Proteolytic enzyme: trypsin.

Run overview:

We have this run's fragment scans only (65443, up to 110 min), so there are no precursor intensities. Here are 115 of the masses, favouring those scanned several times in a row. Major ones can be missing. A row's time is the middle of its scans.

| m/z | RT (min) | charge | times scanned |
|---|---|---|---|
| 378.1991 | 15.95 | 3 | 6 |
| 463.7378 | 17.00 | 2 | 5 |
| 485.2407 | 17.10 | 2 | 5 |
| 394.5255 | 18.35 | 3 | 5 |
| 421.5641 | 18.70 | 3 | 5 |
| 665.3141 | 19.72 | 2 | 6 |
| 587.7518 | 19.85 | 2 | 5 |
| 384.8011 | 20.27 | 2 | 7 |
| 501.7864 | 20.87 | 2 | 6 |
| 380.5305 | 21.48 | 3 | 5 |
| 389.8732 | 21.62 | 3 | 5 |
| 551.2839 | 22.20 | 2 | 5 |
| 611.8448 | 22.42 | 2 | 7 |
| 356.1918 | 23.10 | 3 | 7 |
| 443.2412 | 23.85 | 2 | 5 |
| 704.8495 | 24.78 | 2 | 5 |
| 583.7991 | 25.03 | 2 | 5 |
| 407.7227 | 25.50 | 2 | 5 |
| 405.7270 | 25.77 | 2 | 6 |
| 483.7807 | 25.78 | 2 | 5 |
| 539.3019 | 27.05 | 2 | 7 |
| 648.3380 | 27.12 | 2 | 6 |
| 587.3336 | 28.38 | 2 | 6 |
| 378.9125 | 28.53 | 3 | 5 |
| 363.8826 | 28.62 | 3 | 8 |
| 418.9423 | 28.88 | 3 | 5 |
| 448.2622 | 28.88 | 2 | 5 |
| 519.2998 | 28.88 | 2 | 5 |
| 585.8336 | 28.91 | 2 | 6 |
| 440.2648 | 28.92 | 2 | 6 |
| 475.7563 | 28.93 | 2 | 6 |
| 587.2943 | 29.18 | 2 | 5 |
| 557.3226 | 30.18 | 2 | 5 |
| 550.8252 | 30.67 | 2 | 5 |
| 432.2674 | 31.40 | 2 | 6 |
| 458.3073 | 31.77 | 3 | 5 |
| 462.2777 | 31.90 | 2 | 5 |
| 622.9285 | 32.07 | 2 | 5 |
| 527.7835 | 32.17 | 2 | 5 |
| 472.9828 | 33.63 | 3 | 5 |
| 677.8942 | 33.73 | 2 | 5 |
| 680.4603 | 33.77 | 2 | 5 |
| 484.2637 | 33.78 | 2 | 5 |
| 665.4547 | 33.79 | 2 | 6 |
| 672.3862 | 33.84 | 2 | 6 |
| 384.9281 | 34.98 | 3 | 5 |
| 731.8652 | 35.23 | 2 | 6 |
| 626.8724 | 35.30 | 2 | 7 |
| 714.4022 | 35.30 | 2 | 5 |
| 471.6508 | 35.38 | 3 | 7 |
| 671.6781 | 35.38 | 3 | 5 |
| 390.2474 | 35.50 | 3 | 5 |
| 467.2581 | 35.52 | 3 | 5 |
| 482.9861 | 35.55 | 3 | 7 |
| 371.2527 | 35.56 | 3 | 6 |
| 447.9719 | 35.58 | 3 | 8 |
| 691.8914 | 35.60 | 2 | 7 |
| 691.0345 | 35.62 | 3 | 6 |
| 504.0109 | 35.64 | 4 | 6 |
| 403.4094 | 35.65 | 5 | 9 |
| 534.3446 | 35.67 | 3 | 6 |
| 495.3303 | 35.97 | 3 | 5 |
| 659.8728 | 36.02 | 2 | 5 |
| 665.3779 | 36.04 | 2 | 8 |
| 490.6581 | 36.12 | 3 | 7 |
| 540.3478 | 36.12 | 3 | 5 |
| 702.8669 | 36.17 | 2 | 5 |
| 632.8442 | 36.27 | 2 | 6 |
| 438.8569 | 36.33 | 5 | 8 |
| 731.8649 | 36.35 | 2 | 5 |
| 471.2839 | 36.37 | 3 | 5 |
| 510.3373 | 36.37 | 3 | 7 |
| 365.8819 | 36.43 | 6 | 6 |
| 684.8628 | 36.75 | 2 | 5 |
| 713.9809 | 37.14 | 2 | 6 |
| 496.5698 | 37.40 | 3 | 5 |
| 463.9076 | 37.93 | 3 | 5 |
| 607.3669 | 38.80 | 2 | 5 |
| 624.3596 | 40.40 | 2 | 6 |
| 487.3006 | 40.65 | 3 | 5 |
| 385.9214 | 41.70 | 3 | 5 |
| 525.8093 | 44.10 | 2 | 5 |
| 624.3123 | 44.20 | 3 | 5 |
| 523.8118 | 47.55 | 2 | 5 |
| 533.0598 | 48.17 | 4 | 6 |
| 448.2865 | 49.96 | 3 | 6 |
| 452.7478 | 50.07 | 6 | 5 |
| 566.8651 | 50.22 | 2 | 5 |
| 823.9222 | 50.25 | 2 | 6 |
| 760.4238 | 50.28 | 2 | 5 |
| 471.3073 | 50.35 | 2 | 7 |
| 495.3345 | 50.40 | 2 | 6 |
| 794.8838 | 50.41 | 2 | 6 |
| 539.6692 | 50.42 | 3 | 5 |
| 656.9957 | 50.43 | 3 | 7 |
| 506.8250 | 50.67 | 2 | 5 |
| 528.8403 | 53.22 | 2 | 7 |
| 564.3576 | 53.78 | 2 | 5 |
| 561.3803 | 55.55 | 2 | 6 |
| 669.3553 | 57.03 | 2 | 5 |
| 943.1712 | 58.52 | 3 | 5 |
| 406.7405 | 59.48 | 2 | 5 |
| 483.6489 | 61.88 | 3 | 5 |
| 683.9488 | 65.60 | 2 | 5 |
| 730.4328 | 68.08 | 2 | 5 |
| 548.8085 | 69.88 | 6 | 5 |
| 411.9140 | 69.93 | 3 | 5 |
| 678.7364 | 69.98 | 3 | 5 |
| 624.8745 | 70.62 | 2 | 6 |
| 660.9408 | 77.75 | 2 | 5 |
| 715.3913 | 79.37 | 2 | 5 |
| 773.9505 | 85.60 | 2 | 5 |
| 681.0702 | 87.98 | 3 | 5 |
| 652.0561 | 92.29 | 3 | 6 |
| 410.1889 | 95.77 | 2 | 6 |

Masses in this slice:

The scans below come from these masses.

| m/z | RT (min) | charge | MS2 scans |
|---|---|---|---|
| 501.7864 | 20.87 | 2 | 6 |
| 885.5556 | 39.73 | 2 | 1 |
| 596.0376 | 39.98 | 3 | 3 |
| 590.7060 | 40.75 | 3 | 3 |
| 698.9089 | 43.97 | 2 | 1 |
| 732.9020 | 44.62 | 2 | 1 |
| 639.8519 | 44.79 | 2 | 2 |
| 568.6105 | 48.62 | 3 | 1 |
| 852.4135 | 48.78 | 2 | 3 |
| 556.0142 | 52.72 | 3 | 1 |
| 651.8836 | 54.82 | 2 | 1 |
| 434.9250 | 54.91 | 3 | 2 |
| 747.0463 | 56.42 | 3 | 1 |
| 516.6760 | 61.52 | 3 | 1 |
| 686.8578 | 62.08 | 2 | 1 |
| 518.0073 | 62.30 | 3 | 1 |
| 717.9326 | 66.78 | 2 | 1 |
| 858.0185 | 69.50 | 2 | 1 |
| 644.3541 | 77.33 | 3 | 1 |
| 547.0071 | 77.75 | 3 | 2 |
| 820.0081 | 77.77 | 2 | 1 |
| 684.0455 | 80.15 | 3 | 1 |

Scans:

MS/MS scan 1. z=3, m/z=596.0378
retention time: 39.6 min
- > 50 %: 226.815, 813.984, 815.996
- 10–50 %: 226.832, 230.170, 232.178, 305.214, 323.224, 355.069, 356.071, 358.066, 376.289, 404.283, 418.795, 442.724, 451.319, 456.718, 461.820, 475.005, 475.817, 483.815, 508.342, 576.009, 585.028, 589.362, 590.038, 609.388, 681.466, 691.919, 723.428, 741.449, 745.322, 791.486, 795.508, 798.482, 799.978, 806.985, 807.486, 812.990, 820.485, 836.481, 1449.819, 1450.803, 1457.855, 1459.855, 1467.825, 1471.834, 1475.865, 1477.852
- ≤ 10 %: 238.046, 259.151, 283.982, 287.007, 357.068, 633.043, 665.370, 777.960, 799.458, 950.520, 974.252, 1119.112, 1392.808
ID: [TMTpro]-VK[TMTpro]NP[Oxidation]NTGK[TMTpro] (more likely than not)
Labelled peaks:
tag ion	305.214
a1	376.289
b1	404.283
b2++	418.795
y1	451.319
b3++	475.817
y2	508.342
b5++	589.362
precursor-H2O+++	590.038
y3	609.388
y7++	691.919
y4	723.428
y5	836.481
y6	950.520

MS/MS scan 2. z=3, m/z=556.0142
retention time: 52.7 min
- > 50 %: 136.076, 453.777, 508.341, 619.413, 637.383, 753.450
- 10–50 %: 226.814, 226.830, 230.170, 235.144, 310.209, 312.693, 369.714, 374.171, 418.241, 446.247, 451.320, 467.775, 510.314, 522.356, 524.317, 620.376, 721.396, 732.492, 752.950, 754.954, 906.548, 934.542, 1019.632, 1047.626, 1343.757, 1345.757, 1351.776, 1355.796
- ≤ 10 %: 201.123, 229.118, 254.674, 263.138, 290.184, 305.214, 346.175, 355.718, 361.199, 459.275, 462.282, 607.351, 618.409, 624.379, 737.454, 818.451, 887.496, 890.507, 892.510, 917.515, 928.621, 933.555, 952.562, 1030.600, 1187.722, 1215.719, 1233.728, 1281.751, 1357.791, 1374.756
ID: [TMTpro]-YRNPVIPAK[TMTpro] (almost certain)
Labelled peaks:
Y immonium	136.076
tag ion	305.214
y3++	310.209
b2++	312.693
b3-NH3++	361.199
b3++	369.714
b4++	418.241
y1	451.320
b5++	467.775
y2	522.356
b6++	524.317
b2-NH3	607.351
y3	619.413
b2	624.379
b3-NH3	721.396
y4	732.492
b4-NH3	818.451
a5	906.548
b5-NH3	917.515
y6	928.621
b5	934.542
a6	1019.632
b6-NH3	1030.600
b6	1047.626
a8	1187.722
b8	1215.719

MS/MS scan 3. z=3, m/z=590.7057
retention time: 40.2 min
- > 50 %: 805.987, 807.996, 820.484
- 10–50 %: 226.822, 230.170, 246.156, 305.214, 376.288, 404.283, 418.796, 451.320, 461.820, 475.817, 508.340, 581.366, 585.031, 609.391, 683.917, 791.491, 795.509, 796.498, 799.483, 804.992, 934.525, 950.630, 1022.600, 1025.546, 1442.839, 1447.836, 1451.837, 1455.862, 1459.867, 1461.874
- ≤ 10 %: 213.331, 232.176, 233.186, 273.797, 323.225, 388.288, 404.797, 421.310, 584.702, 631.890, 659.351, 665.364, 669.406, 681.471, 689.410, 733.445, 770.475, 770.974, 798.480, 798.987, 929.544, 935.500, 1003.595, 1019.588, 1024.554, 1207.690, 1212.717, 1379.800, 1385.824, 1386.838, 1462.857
ID: [TMTpro]-VK[TMTpro]NPNTGK[TMTpro] (almost certain)
Labelled peaks:
tag ion	305.214
a1	376.288
b1	404.283
b2++	418.796
y1	451.320
b3++	475.817
y2	508.340
b5++	581.366
precursor-H2O+++	584.702
precursor-NH3+++	585.031
y3	609.391
b6++	631.890
y7++	683.917
y5	820.484
y6	934.525
b3	950.630

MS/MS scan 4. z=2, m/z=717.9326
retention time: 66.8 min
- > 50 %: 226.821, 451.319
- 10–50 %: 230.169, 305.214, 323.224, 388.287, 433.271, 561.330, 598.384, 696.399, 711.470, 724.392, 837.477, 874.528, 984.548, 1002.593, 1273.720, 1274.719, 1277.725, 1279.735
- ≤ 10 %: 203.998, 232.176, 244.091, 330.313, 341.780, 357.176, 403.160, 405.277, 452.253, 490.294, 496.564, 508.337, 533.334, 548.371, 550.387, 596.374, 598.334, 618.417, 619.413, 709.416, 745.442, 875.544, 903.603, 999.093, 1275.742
ID: [TMTpro]-QGAYLFK[TMTpro] (almost certain)
Labelled peaks:
tag ion	305.214
a1	405.277
b1	433.271
y1	451.319
b2	490.294
a3	533.334
b3	561.330
y2	598.384
a4	696.399
precursor-NH3++	709.416
y3	711.470
b4	724.392
b5	837.477
y4	874.528
b6	984.548
y6	1002.593

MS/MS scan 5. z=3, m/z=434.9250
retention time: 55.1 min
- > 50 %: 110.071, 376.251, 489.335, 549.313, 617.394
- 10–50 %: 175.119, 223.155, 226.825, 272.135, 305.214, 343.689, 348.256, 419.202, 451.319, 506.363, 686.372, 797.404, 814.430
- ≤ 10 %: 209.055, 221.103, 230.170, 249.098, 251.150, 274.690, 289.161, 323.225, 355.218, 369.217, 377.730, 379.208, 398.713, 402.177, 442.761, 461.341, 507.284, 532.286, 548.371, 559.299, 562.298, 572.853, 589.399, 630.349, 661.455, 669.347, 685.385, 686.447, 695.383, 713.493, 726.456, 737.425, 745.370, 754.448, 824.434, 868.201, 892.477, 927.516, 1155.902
ID: [TMTpro]-AIQHIFNR (almost certain)
Labelled peaks:
H immonium	110.071
y1	175.119
internal HI-CO	223.155
internal HI	251.150
y2-NH3	272.135
y2	289.161
tag ion	305.214
y5++	343.689
a1	348.256
b4-NH3++	369.217
b1	376.251
b4++	377.730
internal IQH	379.208
y3-NH3	419.202
a2	461.341
b2	489.335
y4-NH3	532.286
y4	549.313
a3	589.399
b3	617.394
y5-NH3	669.347
y5	686.372
a4	726.456
b4-NH3	737.425
b4	754.448
y6-NH3	797.404
y6	814.430
y7	927.516

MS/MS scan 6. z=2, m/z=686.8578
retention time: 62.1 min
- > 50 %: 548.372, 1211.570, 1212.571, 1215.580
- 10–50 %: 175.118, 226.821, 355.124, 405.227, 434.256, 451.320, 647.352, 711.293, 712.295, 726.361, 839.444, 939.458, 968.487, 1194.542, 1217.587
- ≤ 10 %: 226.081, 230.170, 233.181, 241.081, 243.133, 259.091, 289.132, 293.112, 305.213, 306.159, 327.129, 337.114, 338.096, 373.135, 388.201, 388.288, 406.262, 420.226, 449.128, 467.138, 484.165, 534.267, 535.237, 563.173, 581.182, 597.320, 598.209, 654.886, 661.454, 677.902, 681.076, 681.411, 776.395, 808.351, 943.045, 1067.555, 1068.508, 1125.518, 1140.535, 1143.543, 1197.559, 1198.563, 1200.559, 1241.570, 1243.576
ID: [TMTpro]-EYELEVMR (almost certain)
Labelled peaks:
y1	175.118
y2-NH3	289.132
tag ion	305.213
y2	306.159
y3-NH3	388.201
y3	405.227
a1	406.262
b1	434.256
y4	534.267
internal YELE	535.237
b2	597.320
y5	647.352
b3	726.361
y6	776.395
b4	839.444
y7	939.458
b5	968.487
b6	1067.555

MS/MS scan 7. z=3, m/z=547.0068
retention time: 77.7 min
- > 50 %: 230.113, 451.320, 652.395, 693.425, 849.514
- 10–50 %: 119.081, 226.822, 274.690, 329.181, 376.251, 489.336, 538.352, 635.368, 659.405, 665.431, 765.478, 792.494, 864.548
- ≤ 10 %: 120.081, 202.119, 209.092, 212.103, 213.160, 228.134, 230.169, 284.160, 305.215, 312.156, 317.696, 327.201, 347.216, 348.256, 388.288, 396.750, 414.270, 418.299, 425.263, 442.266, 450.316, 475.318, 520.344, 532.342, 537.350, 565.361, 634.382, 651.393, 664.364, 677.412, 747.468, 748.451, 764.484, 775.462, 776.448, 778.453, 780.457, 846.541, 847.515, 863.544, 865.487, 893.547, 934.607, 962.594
ID: [TMTpro]-AIGFVGIEPK[TMTpro] (almost certain)
Labelled peaks:
F immonium	120.081
y2++	274.690
tag ion	305.215
a1	348.256
b1	376.251
y1	451.320
b2	489.336
y3-H2O	659.405
a4	665.431
y3	677.412
b4	693.425
b5	792.494
y5	847.515
b6	849.514
a7	934.607
b7	962.594

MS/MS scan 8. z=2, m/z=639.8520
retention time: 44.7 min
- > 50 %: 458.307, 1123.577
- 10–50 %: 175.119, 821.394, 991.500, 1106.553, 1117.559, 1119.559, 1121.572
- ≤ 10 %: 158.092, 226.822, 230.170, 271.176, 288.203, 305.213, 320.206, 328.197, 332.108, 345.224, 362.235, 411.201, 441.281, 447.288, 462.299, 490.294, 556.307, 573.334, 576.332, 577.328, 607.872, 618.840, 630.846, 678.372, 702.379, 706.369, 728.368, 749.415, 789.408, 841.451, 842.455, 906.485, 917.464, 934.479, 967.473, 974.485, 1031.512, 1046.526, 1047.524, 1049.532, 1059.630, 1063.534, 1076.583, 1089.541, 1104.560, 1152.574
ID: [TMTpro]-GQSEDLGLR (almost certain)
Labelled peaks:
y1-NH3	158.092
y1	175.119
y2-NH3	271.176
y2	288.203
tag ion	305.213
y3-NH3	328.197
internal SED	332.108
y3	345.224
b1	362.235
y4-NH3	441.281
y4	458.307
a2	462.299
b2	490.294
y5-NH3	556.307
y5	573.334
b3	577.328
precursor-H2O++	630.846
a4	678.372
y6	702.379
b4	706.369
y7	789.408
b5	821.394
a6	906.485
y8	917.464
b6	934.479
b7	991.500

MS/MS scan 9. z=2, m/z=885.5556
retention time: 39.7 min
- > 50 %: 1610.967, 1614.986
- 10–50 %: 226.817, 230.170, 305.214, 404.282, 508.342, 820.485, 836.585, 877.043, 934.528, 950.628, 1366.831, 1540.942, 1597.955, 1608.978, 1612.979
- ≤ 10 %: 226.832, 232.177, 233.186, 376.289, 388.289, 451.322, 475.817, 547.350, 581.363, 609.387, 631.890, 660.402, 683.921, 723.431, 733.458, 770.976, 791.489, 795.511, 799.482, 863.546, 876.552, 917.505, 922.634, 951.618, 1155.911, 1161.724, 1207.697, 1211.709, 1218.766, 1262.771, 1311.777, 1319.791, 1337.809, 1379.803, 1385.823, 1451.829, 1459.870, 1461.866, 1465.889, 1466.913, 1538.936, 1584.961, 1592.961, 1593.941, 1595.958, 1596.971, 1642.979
Same neutral mass as scan 3, in a different charge state. Shared peaks include that scan's b5++, b6++, y1, y2, y3, y5, y6 and y7++.
ID: [TMTpro]-VK[TMTpro]NPNTGK[TMTpro] (almost certain)
Labelled peaks:
tag ion	305.214
a1	376.289
b1	404.282
y1	451.322
y2	508.342
internal K[TMTpro]N	547.350
b5++	581.363
y3	609.387
b6++	631.890
b7++	660.402
y7++	683.921
y4	723.431
y5	820.485
b2	836.585
precursor-H2O++	876.552
precursor-NH3++	877.043
y6-NH3	917.505
a3	922.634
y6	934.528
b3	950.628
b5	1161.724
b6	1262.771
b7	1319.791
y7	1366.831

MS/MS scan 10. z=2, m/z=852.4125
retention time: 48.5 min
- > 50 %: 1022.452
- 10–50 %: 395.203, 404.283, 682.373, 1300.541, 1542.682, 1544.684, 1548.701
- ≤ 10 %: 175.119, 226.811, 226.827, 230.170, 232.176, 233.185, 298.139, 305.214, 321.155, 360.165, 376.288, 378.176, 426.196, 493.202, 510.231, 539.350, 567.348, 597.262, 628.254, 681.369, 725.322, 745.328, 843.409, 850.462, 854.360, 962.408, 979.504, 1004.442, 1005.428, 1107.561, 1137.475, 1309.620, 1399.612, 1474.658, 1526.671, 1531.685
ID: [TMTpro]-VYDPAEQSDGYR (almost certain)
Labelled peaks:
y1	175.119
internal PAE	298.139
tag ion	305.214
y2-NH3	321.155
a1	376.288
y3-NH3	378.176
y3	395.203
b1	404.283
internal PAEQ	426.196
y4-NH3	493.202
y4	510.231
a2	539.350
b2	567.348
y5	597.262
internal PAEQSD	628.254
b3	682.373
y6	725.322
precursor-H2O++	843.409
b5	850.462
y7	854.360
b6	979.504
y9-H2O	1004.442
y9-NH3	1005.428
y9	1022.452
b7	1107.561
y10	1137.475
y11	1300.541
b9	1309.620

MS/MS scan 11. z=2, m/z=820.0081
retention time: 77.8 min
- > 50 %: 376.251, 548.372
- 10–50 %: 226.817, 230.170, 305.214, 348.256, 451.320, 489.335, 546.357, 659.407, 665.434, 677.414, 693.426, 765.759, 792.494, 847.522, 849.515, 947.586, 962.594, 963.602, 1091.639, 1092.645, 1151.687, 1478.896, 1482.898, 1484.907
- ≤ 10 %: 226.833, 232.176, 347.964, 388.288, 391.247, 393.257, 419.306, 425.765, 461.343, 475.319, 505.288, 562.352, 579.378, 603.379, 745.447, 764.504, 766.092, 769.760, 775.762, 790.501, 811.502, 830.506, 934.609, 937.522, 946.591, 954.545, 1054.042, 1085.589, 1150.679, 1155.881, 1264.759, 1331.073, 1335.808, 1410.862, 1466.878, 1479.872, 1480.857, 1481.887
The same neutral mass as scan 7, at another charge and at about the same time. Shared peaks include scan 7's b2, b4, b5, b6, b7, y1, y3 and y5.
ID: [TMTpro]-AIGFVGIEPK[TMTpro] (almost certain)
Labelled peaks:
tag ion	305.214
a1	348.256
b1	376.251
y1	451.320
a2	461.343
b2	489.335
b3	546.357
y2	548.372
y3-H2O	659.407
a4	665.434
y3	677.414
b4	693.426
a5	764.504
y4	790.501
b5	792.494
y5	847.522
b6	849.515
a7	934.609
y6	946.591
b7	962.594
b8	1091.639
y8	1150.679

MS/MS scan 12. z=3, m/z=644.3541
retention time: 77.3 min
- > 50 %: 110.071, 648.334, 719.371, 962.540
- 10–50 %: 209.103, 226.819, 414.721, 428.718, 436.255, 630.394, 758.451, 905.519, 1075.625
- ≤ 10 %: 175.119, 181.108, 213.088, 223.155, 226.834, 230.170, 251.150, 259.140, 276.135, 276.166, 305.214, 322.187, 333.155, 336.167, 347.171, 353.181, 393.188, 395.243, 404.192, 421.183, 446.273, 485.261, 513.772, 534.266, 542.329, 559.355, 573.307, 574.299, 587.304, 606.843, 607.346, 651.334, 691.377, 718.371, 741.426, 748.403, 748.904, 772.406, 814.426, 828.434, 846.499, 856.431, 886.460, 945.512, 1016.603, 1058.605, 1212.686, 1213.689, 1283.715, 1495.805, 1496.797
ID: [TMTpro]-MPDAHIGFQALGLTR (almost certain)
Labelled peaks:
H immonium	110.071
y1	175.119
internal AH-CO	181.108
internal AH	209.103
internal PD	213.088
internal HI-CO	223.155
internal HI	251.150
y2-NH3	259.140
internal FQ	276.135
y2	276.166
tag ion	305.214
internal AHI	322.187
internal GFQ	333.155
internal FQA	347.171
internal GFQA	404.192
internal PDAH	421.183
b5++	428.718
b1	436.255
y4	446.273
b6++	485.261
b7++	513.772
internal PDAHI	534.266
y5-NH3	542.329
y5	559.355
b8++	587.304
y11++	606.843
y11++ M+1	607.346
y6	630.394
b3	648.334
b9++	651.334
a4	691.377
b4	719.371
y7-NH3	741.426
y14++	748.403
y7	758.451
a5	828.434
b5	856.431
y8	905.519
y9-NH3	945.512
y9	962.540
y10-NH3	1058.605
y10	1075.625
y11	1212.686
y12	1283.715
y14	1495.805
y14 M+1	1496.797

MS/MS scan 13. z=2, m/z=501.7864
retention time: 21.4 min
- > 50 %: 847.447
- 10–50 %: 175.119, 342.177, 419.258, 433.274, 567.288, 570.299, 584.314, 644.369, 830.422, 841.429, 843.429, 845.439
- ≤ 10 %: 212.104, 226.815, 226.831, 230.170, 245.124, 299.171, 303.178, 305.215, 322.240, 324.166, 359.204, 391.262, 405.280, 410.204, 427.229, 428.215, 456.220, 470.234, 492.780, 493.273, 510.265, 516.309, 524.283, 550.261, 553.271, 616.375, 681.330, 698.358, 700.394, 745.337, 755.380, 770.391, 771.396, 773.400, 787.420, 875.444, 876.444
ID: not identified

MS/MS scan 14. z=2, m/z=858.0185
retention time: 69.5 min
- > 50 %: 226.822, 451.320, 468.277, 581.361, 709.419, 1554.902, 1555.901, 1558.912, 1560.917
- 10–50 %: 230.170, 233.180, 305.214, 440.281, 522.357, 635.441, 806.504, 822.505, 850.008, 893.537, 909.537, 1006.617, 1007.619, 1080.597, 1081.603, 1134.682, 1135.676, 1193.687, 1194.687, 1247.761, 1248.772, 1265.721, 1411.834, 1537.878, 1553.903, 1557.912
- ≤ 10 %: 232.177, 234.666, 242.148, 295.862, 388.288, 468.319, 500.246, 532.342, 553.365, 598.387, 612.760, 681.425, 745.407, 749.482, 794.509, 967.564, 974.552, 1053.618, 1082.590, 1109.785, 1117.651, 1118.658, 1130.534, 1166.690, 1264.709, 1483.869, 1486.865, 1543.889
ID: [TMTpro]-YIQISGNLAK[TMTpro] (almost certain)
Labelled peaks:
internal IQ	242.148
tag ion	305.214
a1	440.281
y1	451.320
b1	468.277
y2	522.357
a2	553.365
b2	581.361
y3	635.441
a3	681.425
b3	709.419
y4	749.482
a4	794.509
y5	806.504
b4	822.505
y6	893.537
b5	909.537
y7	1006.617
y7 M+1	1007.619
b7	1080.597
y8-NH3	1117.651
y8	1134.682
b8	1193.687
y9	1247.761
b9	1264.709

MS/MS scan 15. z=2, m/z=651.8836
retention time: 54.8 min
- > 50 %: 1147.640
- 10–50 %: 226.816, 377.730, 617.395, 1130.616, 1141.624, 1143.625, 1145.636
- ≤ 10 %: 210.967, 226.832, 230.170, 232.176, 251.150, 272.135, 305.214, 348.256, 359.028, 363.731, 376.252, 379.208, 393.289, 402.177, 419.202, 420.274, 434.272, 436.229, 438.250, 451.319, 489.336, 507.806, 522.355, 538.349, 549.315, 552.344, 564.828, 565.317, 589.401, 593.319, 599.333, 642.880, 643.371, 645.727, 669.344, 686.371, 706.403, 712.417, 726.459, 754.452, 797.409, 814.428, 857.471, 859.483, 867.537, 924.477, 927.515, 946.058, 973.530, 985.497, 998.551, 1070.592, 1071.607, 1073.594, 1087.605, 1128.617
Same neutral mass as scan 5, at another charge and at about the same time. The peaks in common include that scan's b2, b3, b4, b4++, y4, y5, y6 and y7.
ID: [TMTpro]-AIQHIFNR (almost certain)
Labelled peaks:
y2-NH3	272.135
tag ion	305.214
a1	348.256
b1	376.252
b4++	377.730
internal IQH	379.208
y3-NH3	419.202
b5++	434.272
y3	436.229
b2	489.336
b6++	507.806
y4	549.315
b7++	564.828
a3	589.401
b3	617.395
precursor-H2O++	642.880
precursor-NH3++	643.371
y5-NH3	669.344
y5	686.371
a4	726.459
b4	754.452
y6-NH3	797.409
y6	814.428
b5	867.537
y7	927.515

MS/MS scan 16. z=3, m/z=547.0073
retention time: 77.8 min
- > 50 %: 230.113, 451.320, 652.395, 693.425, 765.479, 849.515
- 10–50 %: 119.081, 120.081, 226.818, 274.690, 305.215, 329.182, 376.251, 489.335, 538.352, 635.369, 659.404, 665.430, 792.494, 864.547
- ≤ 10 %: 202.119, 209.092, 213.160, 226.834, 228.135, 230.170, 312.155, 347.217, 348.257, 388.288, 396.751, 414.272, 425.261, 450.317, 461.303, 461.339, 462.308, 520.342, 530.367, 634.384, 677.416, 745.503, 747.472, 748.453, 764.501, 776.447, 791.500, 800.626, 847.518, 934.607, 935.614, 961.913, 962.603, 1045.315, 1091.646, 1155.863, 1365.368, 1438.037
The same precursor as scan 7 and at about the same time. The peaks in common include scan 7's b4, b5, b6, b7, y1, y2++, y3 and y5.
ID: [TMTpro]-AIGFVGIEPK[TMTpro] (almost certain)
Labelled peaks:
F immonium	120.081
y2++	274.690
tag ion	305.215
a1	348.257
b1	376.251
y1	451.320
a2	461.339
b2	489.335
y3-H2O	659.404
a4	665.430
y3	677.416
b4	693.425
a5	764.501
b5	792.494
y5	847.518
b6	849.515
a7	934.607
a7 M+1	935.614
b7	962.603
b8	1091.646

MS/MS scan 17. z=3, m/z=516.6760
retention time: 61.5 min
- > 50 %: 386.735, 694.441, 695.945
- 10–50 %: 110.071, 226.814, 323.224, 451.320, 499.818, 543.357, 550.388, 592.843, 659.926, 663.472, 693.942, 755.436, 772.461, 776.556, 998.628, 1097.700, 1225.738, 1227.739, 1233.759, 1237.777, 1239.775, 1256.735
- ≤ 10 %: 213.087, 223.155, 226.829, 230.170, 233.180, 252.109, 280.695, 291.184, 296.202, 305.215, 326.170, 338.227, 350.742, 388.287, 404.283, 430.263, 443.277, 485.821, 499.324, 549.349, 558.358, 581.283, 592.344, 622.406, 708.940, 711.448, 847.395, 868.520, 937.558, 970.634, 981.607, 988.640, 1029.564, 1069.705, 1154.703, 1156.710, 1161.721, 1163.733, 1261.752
ID: [TMTpro]-VRPDILVK[TMTpro] (almost certain)
Labelled peaks:
b2++	280.695
tag ion	305.215
internal PDI	326.170
b4++	386.735
b1	404.283
b5++	443.277
y1	451.320
y6-H2O++	485.821
b6++	499.818
b2-NH3	543.357
b7++	549.349
y2	550.388
y3	663.472
b4-NH3	755.436
b4	772.461
y4	776.556
b5-NH3	868.520
a6	970.634
b6-NH3	981.607
y6	988.640
b6	998.628
a7	1069.705
b7	1097.700

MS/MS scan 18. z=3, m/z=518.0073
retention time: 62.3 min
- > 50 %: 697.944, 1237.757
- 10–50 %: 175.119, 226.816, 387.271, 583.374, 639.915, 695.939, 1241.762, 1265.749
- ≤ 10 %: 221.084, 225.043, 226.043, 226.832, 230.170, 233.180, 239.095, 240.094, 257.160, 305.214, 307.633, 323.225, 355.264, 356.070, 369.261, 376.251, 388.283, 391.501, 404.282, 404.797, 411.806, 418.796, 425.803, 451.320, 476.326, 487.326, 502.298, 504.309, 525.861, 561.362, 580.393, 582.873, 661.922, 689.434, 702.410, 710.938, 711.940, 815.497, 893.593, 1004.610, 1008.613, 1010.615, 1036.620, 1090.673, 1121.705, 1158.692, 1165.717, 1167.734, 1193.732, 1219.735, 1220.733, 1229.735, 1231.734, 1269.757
ID: [TMTpro]-K[TMTpro]ITVDLVR (almost certain)
Labelled peaks:
y1	175.119
y2-NH3	257.160
tag ion	305.214
b1++	369.261
y3	387.271
b2++	425.803
b3++	476.326
y4	502.298
b4++	525.861
b5++	583.374
b6++	639.915
y6	702.410
y7	815.497

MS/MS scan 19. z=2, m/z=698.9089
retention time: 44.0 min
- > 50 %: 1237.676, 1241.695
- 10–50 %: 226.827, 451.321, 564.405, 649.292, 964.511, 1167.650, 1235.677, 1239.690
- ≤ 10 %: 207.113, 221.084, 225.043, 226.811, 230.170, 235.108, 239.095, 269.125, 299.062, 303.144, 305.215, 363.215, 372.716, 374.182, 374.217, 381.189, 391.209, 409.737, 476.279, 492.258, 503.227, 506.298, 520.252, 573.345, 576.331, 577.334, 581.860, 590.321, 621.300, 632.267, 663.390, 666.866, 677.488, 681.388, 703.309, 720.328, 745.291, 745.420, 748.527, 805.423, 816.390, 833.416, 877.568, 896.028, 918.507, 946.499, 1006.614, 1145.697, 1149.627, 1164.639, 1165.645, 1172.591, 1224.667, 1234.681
ID: AYREEAIIK[TMTpro] (almost certain)
Labelled peaks:
a2	207.113
b2	235.108
tag ion	305.215
a3	363.215
b3-NH3	374.182
b3	391.209
y1	451.321
a4	492.258
b4-NH3	503.227
b4	520.252
y2	564.405
y7-NH3++	573.345
y7++	581.860
a5	621.300
b5-NH3	632.267
b5	649.292
y8++	663.390
y3	677.488
b6-NH3	703.309
b6	720.328
y4	748.527
a7	805.423
b7-NH3	816.390
b7	833.416
y5	877.568
a8	918.507
b8	946.499
y6	1006.614

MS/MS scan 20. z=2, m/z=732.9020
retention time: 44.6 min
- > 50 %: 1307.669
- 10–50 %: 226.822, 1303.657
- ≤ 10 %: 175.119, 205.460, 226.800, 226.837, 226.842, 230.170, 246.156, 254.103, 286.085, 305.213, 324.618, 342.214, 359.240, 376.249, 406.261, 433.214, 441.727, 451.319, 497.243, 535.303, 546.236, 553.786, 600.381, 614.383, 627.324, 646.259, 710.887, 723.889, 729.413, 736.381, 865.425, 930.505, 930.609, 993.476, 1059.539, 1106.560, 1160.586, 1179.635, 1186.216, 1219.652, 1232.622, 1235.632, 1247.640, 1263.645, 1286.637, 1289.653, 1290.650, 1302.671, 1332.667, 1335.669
ID: [TMTpro]-TQ[Deamidated]SNEQLLAR (almost certain)
Labelled peaks:
y1	175.119
y2	246.156
tag ion	305.213
y3-NH3	342.214
y3	359.240
b1	406.261
b2	535.303
y5	600.381
precursor-H2O++	723.889
b4	736.381
b5	865.425
y8	930.505
b6	993.476
y9	1059.539
b7	1106.560
b8	1219.652

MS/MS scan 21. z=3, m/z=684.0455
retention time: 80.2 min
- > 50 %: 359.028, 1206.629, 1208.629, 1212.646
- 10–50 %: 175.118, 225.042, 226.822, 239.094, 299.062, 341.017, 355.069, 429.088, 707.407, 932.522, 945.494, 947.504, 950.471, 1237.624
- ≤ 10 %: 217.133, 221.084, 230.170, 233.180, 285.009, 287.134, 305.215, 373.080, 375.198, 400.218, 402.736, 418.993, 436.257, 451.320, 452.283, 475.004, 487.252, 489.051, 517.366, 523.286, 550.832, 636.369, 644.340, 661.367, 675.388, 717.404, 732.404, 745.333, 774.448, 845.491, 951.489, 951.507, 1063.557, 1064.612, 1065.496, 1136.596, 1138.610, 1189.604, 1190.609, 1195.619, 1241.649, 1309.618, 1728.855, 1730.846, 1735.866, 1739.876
ID: [TMTpro]-FK[TMTpro]TDWFLEAER (highly likely)
Labelled peaks:
y1	175.118
y2-NH3	287.134
tag ion	305.215
y3	375.198
b1	452.283
b4++	550.832
b6++	717.404
y7	950.471
y8	1065.496

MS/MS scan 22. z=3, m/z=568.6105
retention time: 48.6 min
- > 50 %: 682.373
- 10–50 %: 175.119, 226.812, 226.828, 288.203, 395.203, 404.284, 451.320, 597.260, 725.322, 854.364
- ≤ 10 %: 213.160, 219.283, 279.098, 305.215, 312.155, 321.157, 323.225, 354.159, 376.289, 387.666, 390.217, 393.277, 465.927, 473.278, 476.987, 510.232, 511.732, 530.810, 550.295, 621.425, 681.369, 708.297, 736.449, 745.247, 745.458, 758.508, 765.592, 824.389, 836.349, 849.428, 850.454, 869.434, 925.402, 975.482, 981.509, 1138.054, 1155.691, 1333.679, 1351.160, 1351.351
The same neutral mass as scan 10, in a different charge state and at about the same time. Recurring here: that scan's b1, b3, y1, y3, y4, y5, y6 and y7.
ID: [TMTpro]-VYDPAEQSDGYR (almost certain)
Labelled peaks:
y1	175.119
internal YD	279.098
tag ion	305.215
y2-NH3	321.157
y6-H2O++	354.159
a1	376.289
y3	395.203
b1	404.284
y4	510.232
y9++	511.732
y5	597.260
b3	682.373
y6-NH3	708.297
y6	725.322
y7-H2O	836.349
y7	854.364
y8	925.402

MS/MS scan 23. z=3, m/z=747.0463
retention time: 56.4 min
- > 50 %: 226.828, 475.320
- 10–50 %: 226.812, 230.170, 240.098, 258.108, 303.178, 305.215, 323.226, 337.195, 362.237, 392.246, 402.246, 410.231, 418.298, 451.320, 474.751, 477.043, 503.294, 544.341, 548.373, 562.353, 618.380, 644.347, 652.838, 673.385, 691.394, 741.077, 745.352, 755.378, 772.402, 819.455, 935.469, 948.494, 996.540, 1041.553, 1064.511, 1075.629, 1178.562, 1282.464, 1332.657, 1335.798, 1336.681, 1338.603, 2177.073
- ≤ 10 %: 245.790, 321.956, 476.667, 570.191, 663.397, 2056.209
ID: [TMTpro]-GISEQELNEYQQNVQR (almost certain)
Labelled peaks:
internal EQ-H2O	240.098
internal EQ	258.108
y2	303.178
tag ion	305.215
b1	362.237
y3	402.246
b2	475.320
b3-H2O	544.341
b3	562.353
y5	644.347
a4	663.397
b4-H2O	673.385
b4	691.394
y6-NH3	755.378
y6	772.402
b5	819.455
y7	935.469
b6	948.494
y8	1064.511
y9	1178.562

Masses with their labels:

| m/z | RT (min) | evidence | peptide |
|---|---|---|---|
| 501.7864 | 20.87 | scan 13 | not assigned |
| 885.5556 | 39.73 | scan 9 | [TMTpro]-VK[TMTpro]NPNTGK[TMTpro] |
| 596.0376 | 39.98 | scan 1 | [TMTpro]-VK[TMTpro]NP[Oxidation]NTGK[TMTpro] (uncertain) |
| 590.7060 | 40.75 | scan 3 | [TMTpro]-VK[TMTpro]NPNTGK[TMTpro] |
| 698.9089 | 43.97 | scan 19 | AYREEAIIK[TMTpro] |
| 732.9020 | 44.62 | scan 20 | [TMTpro]-TQ[Deamidated]SNEQLLAR |
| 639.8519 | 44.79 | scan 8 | [TMTpro]-GQSEDLGLR |
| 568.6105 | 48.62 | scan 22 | [TMTpro]-VYDPAEQSDGYR |
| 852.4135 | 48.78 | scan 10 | [TMTpro]-VYDPAEQSDGYR |
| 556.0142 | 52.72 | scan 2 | [TMTpro]-YRNPVIPAK[TMTpro] |
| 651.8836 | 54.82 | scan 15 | [TMTpro]-AIQHIFNR |
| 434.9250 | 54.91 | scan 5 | [TMTpro]-AIQHIFNR |
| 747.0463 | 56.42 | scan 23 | [TMTpro]-GISEQELNEYQQNVQR |
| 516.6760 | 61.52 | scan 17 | [TMTpro]-VRPDILVK[TMTpro] |
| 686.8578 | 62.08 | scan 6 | [TMTpro]-EYELEVMR |
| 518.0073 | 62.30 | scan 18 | [TMTpro]-K[TMTpro]ITVDLVR |
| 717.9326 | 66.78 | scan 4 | [TMTpro]-QGAYLFK[TMTpro] |
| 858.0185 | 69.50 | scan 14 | [TMTpro]-YIQISGNLAK[TMTpro] |
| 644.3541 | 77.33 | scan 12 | [TMTpro]-MPDAHIGFQALGLTR |
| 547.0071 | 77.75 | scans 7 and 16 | [TMTpro]-AIGFVGIEPK[TMTpro] |
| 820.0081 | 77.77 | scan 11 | [TMTpro]-AIGFVGIEPK[TMTpro] |
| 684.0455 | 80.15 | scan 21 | [TMTpro]-FK[TMTpro]TDWFLEAER |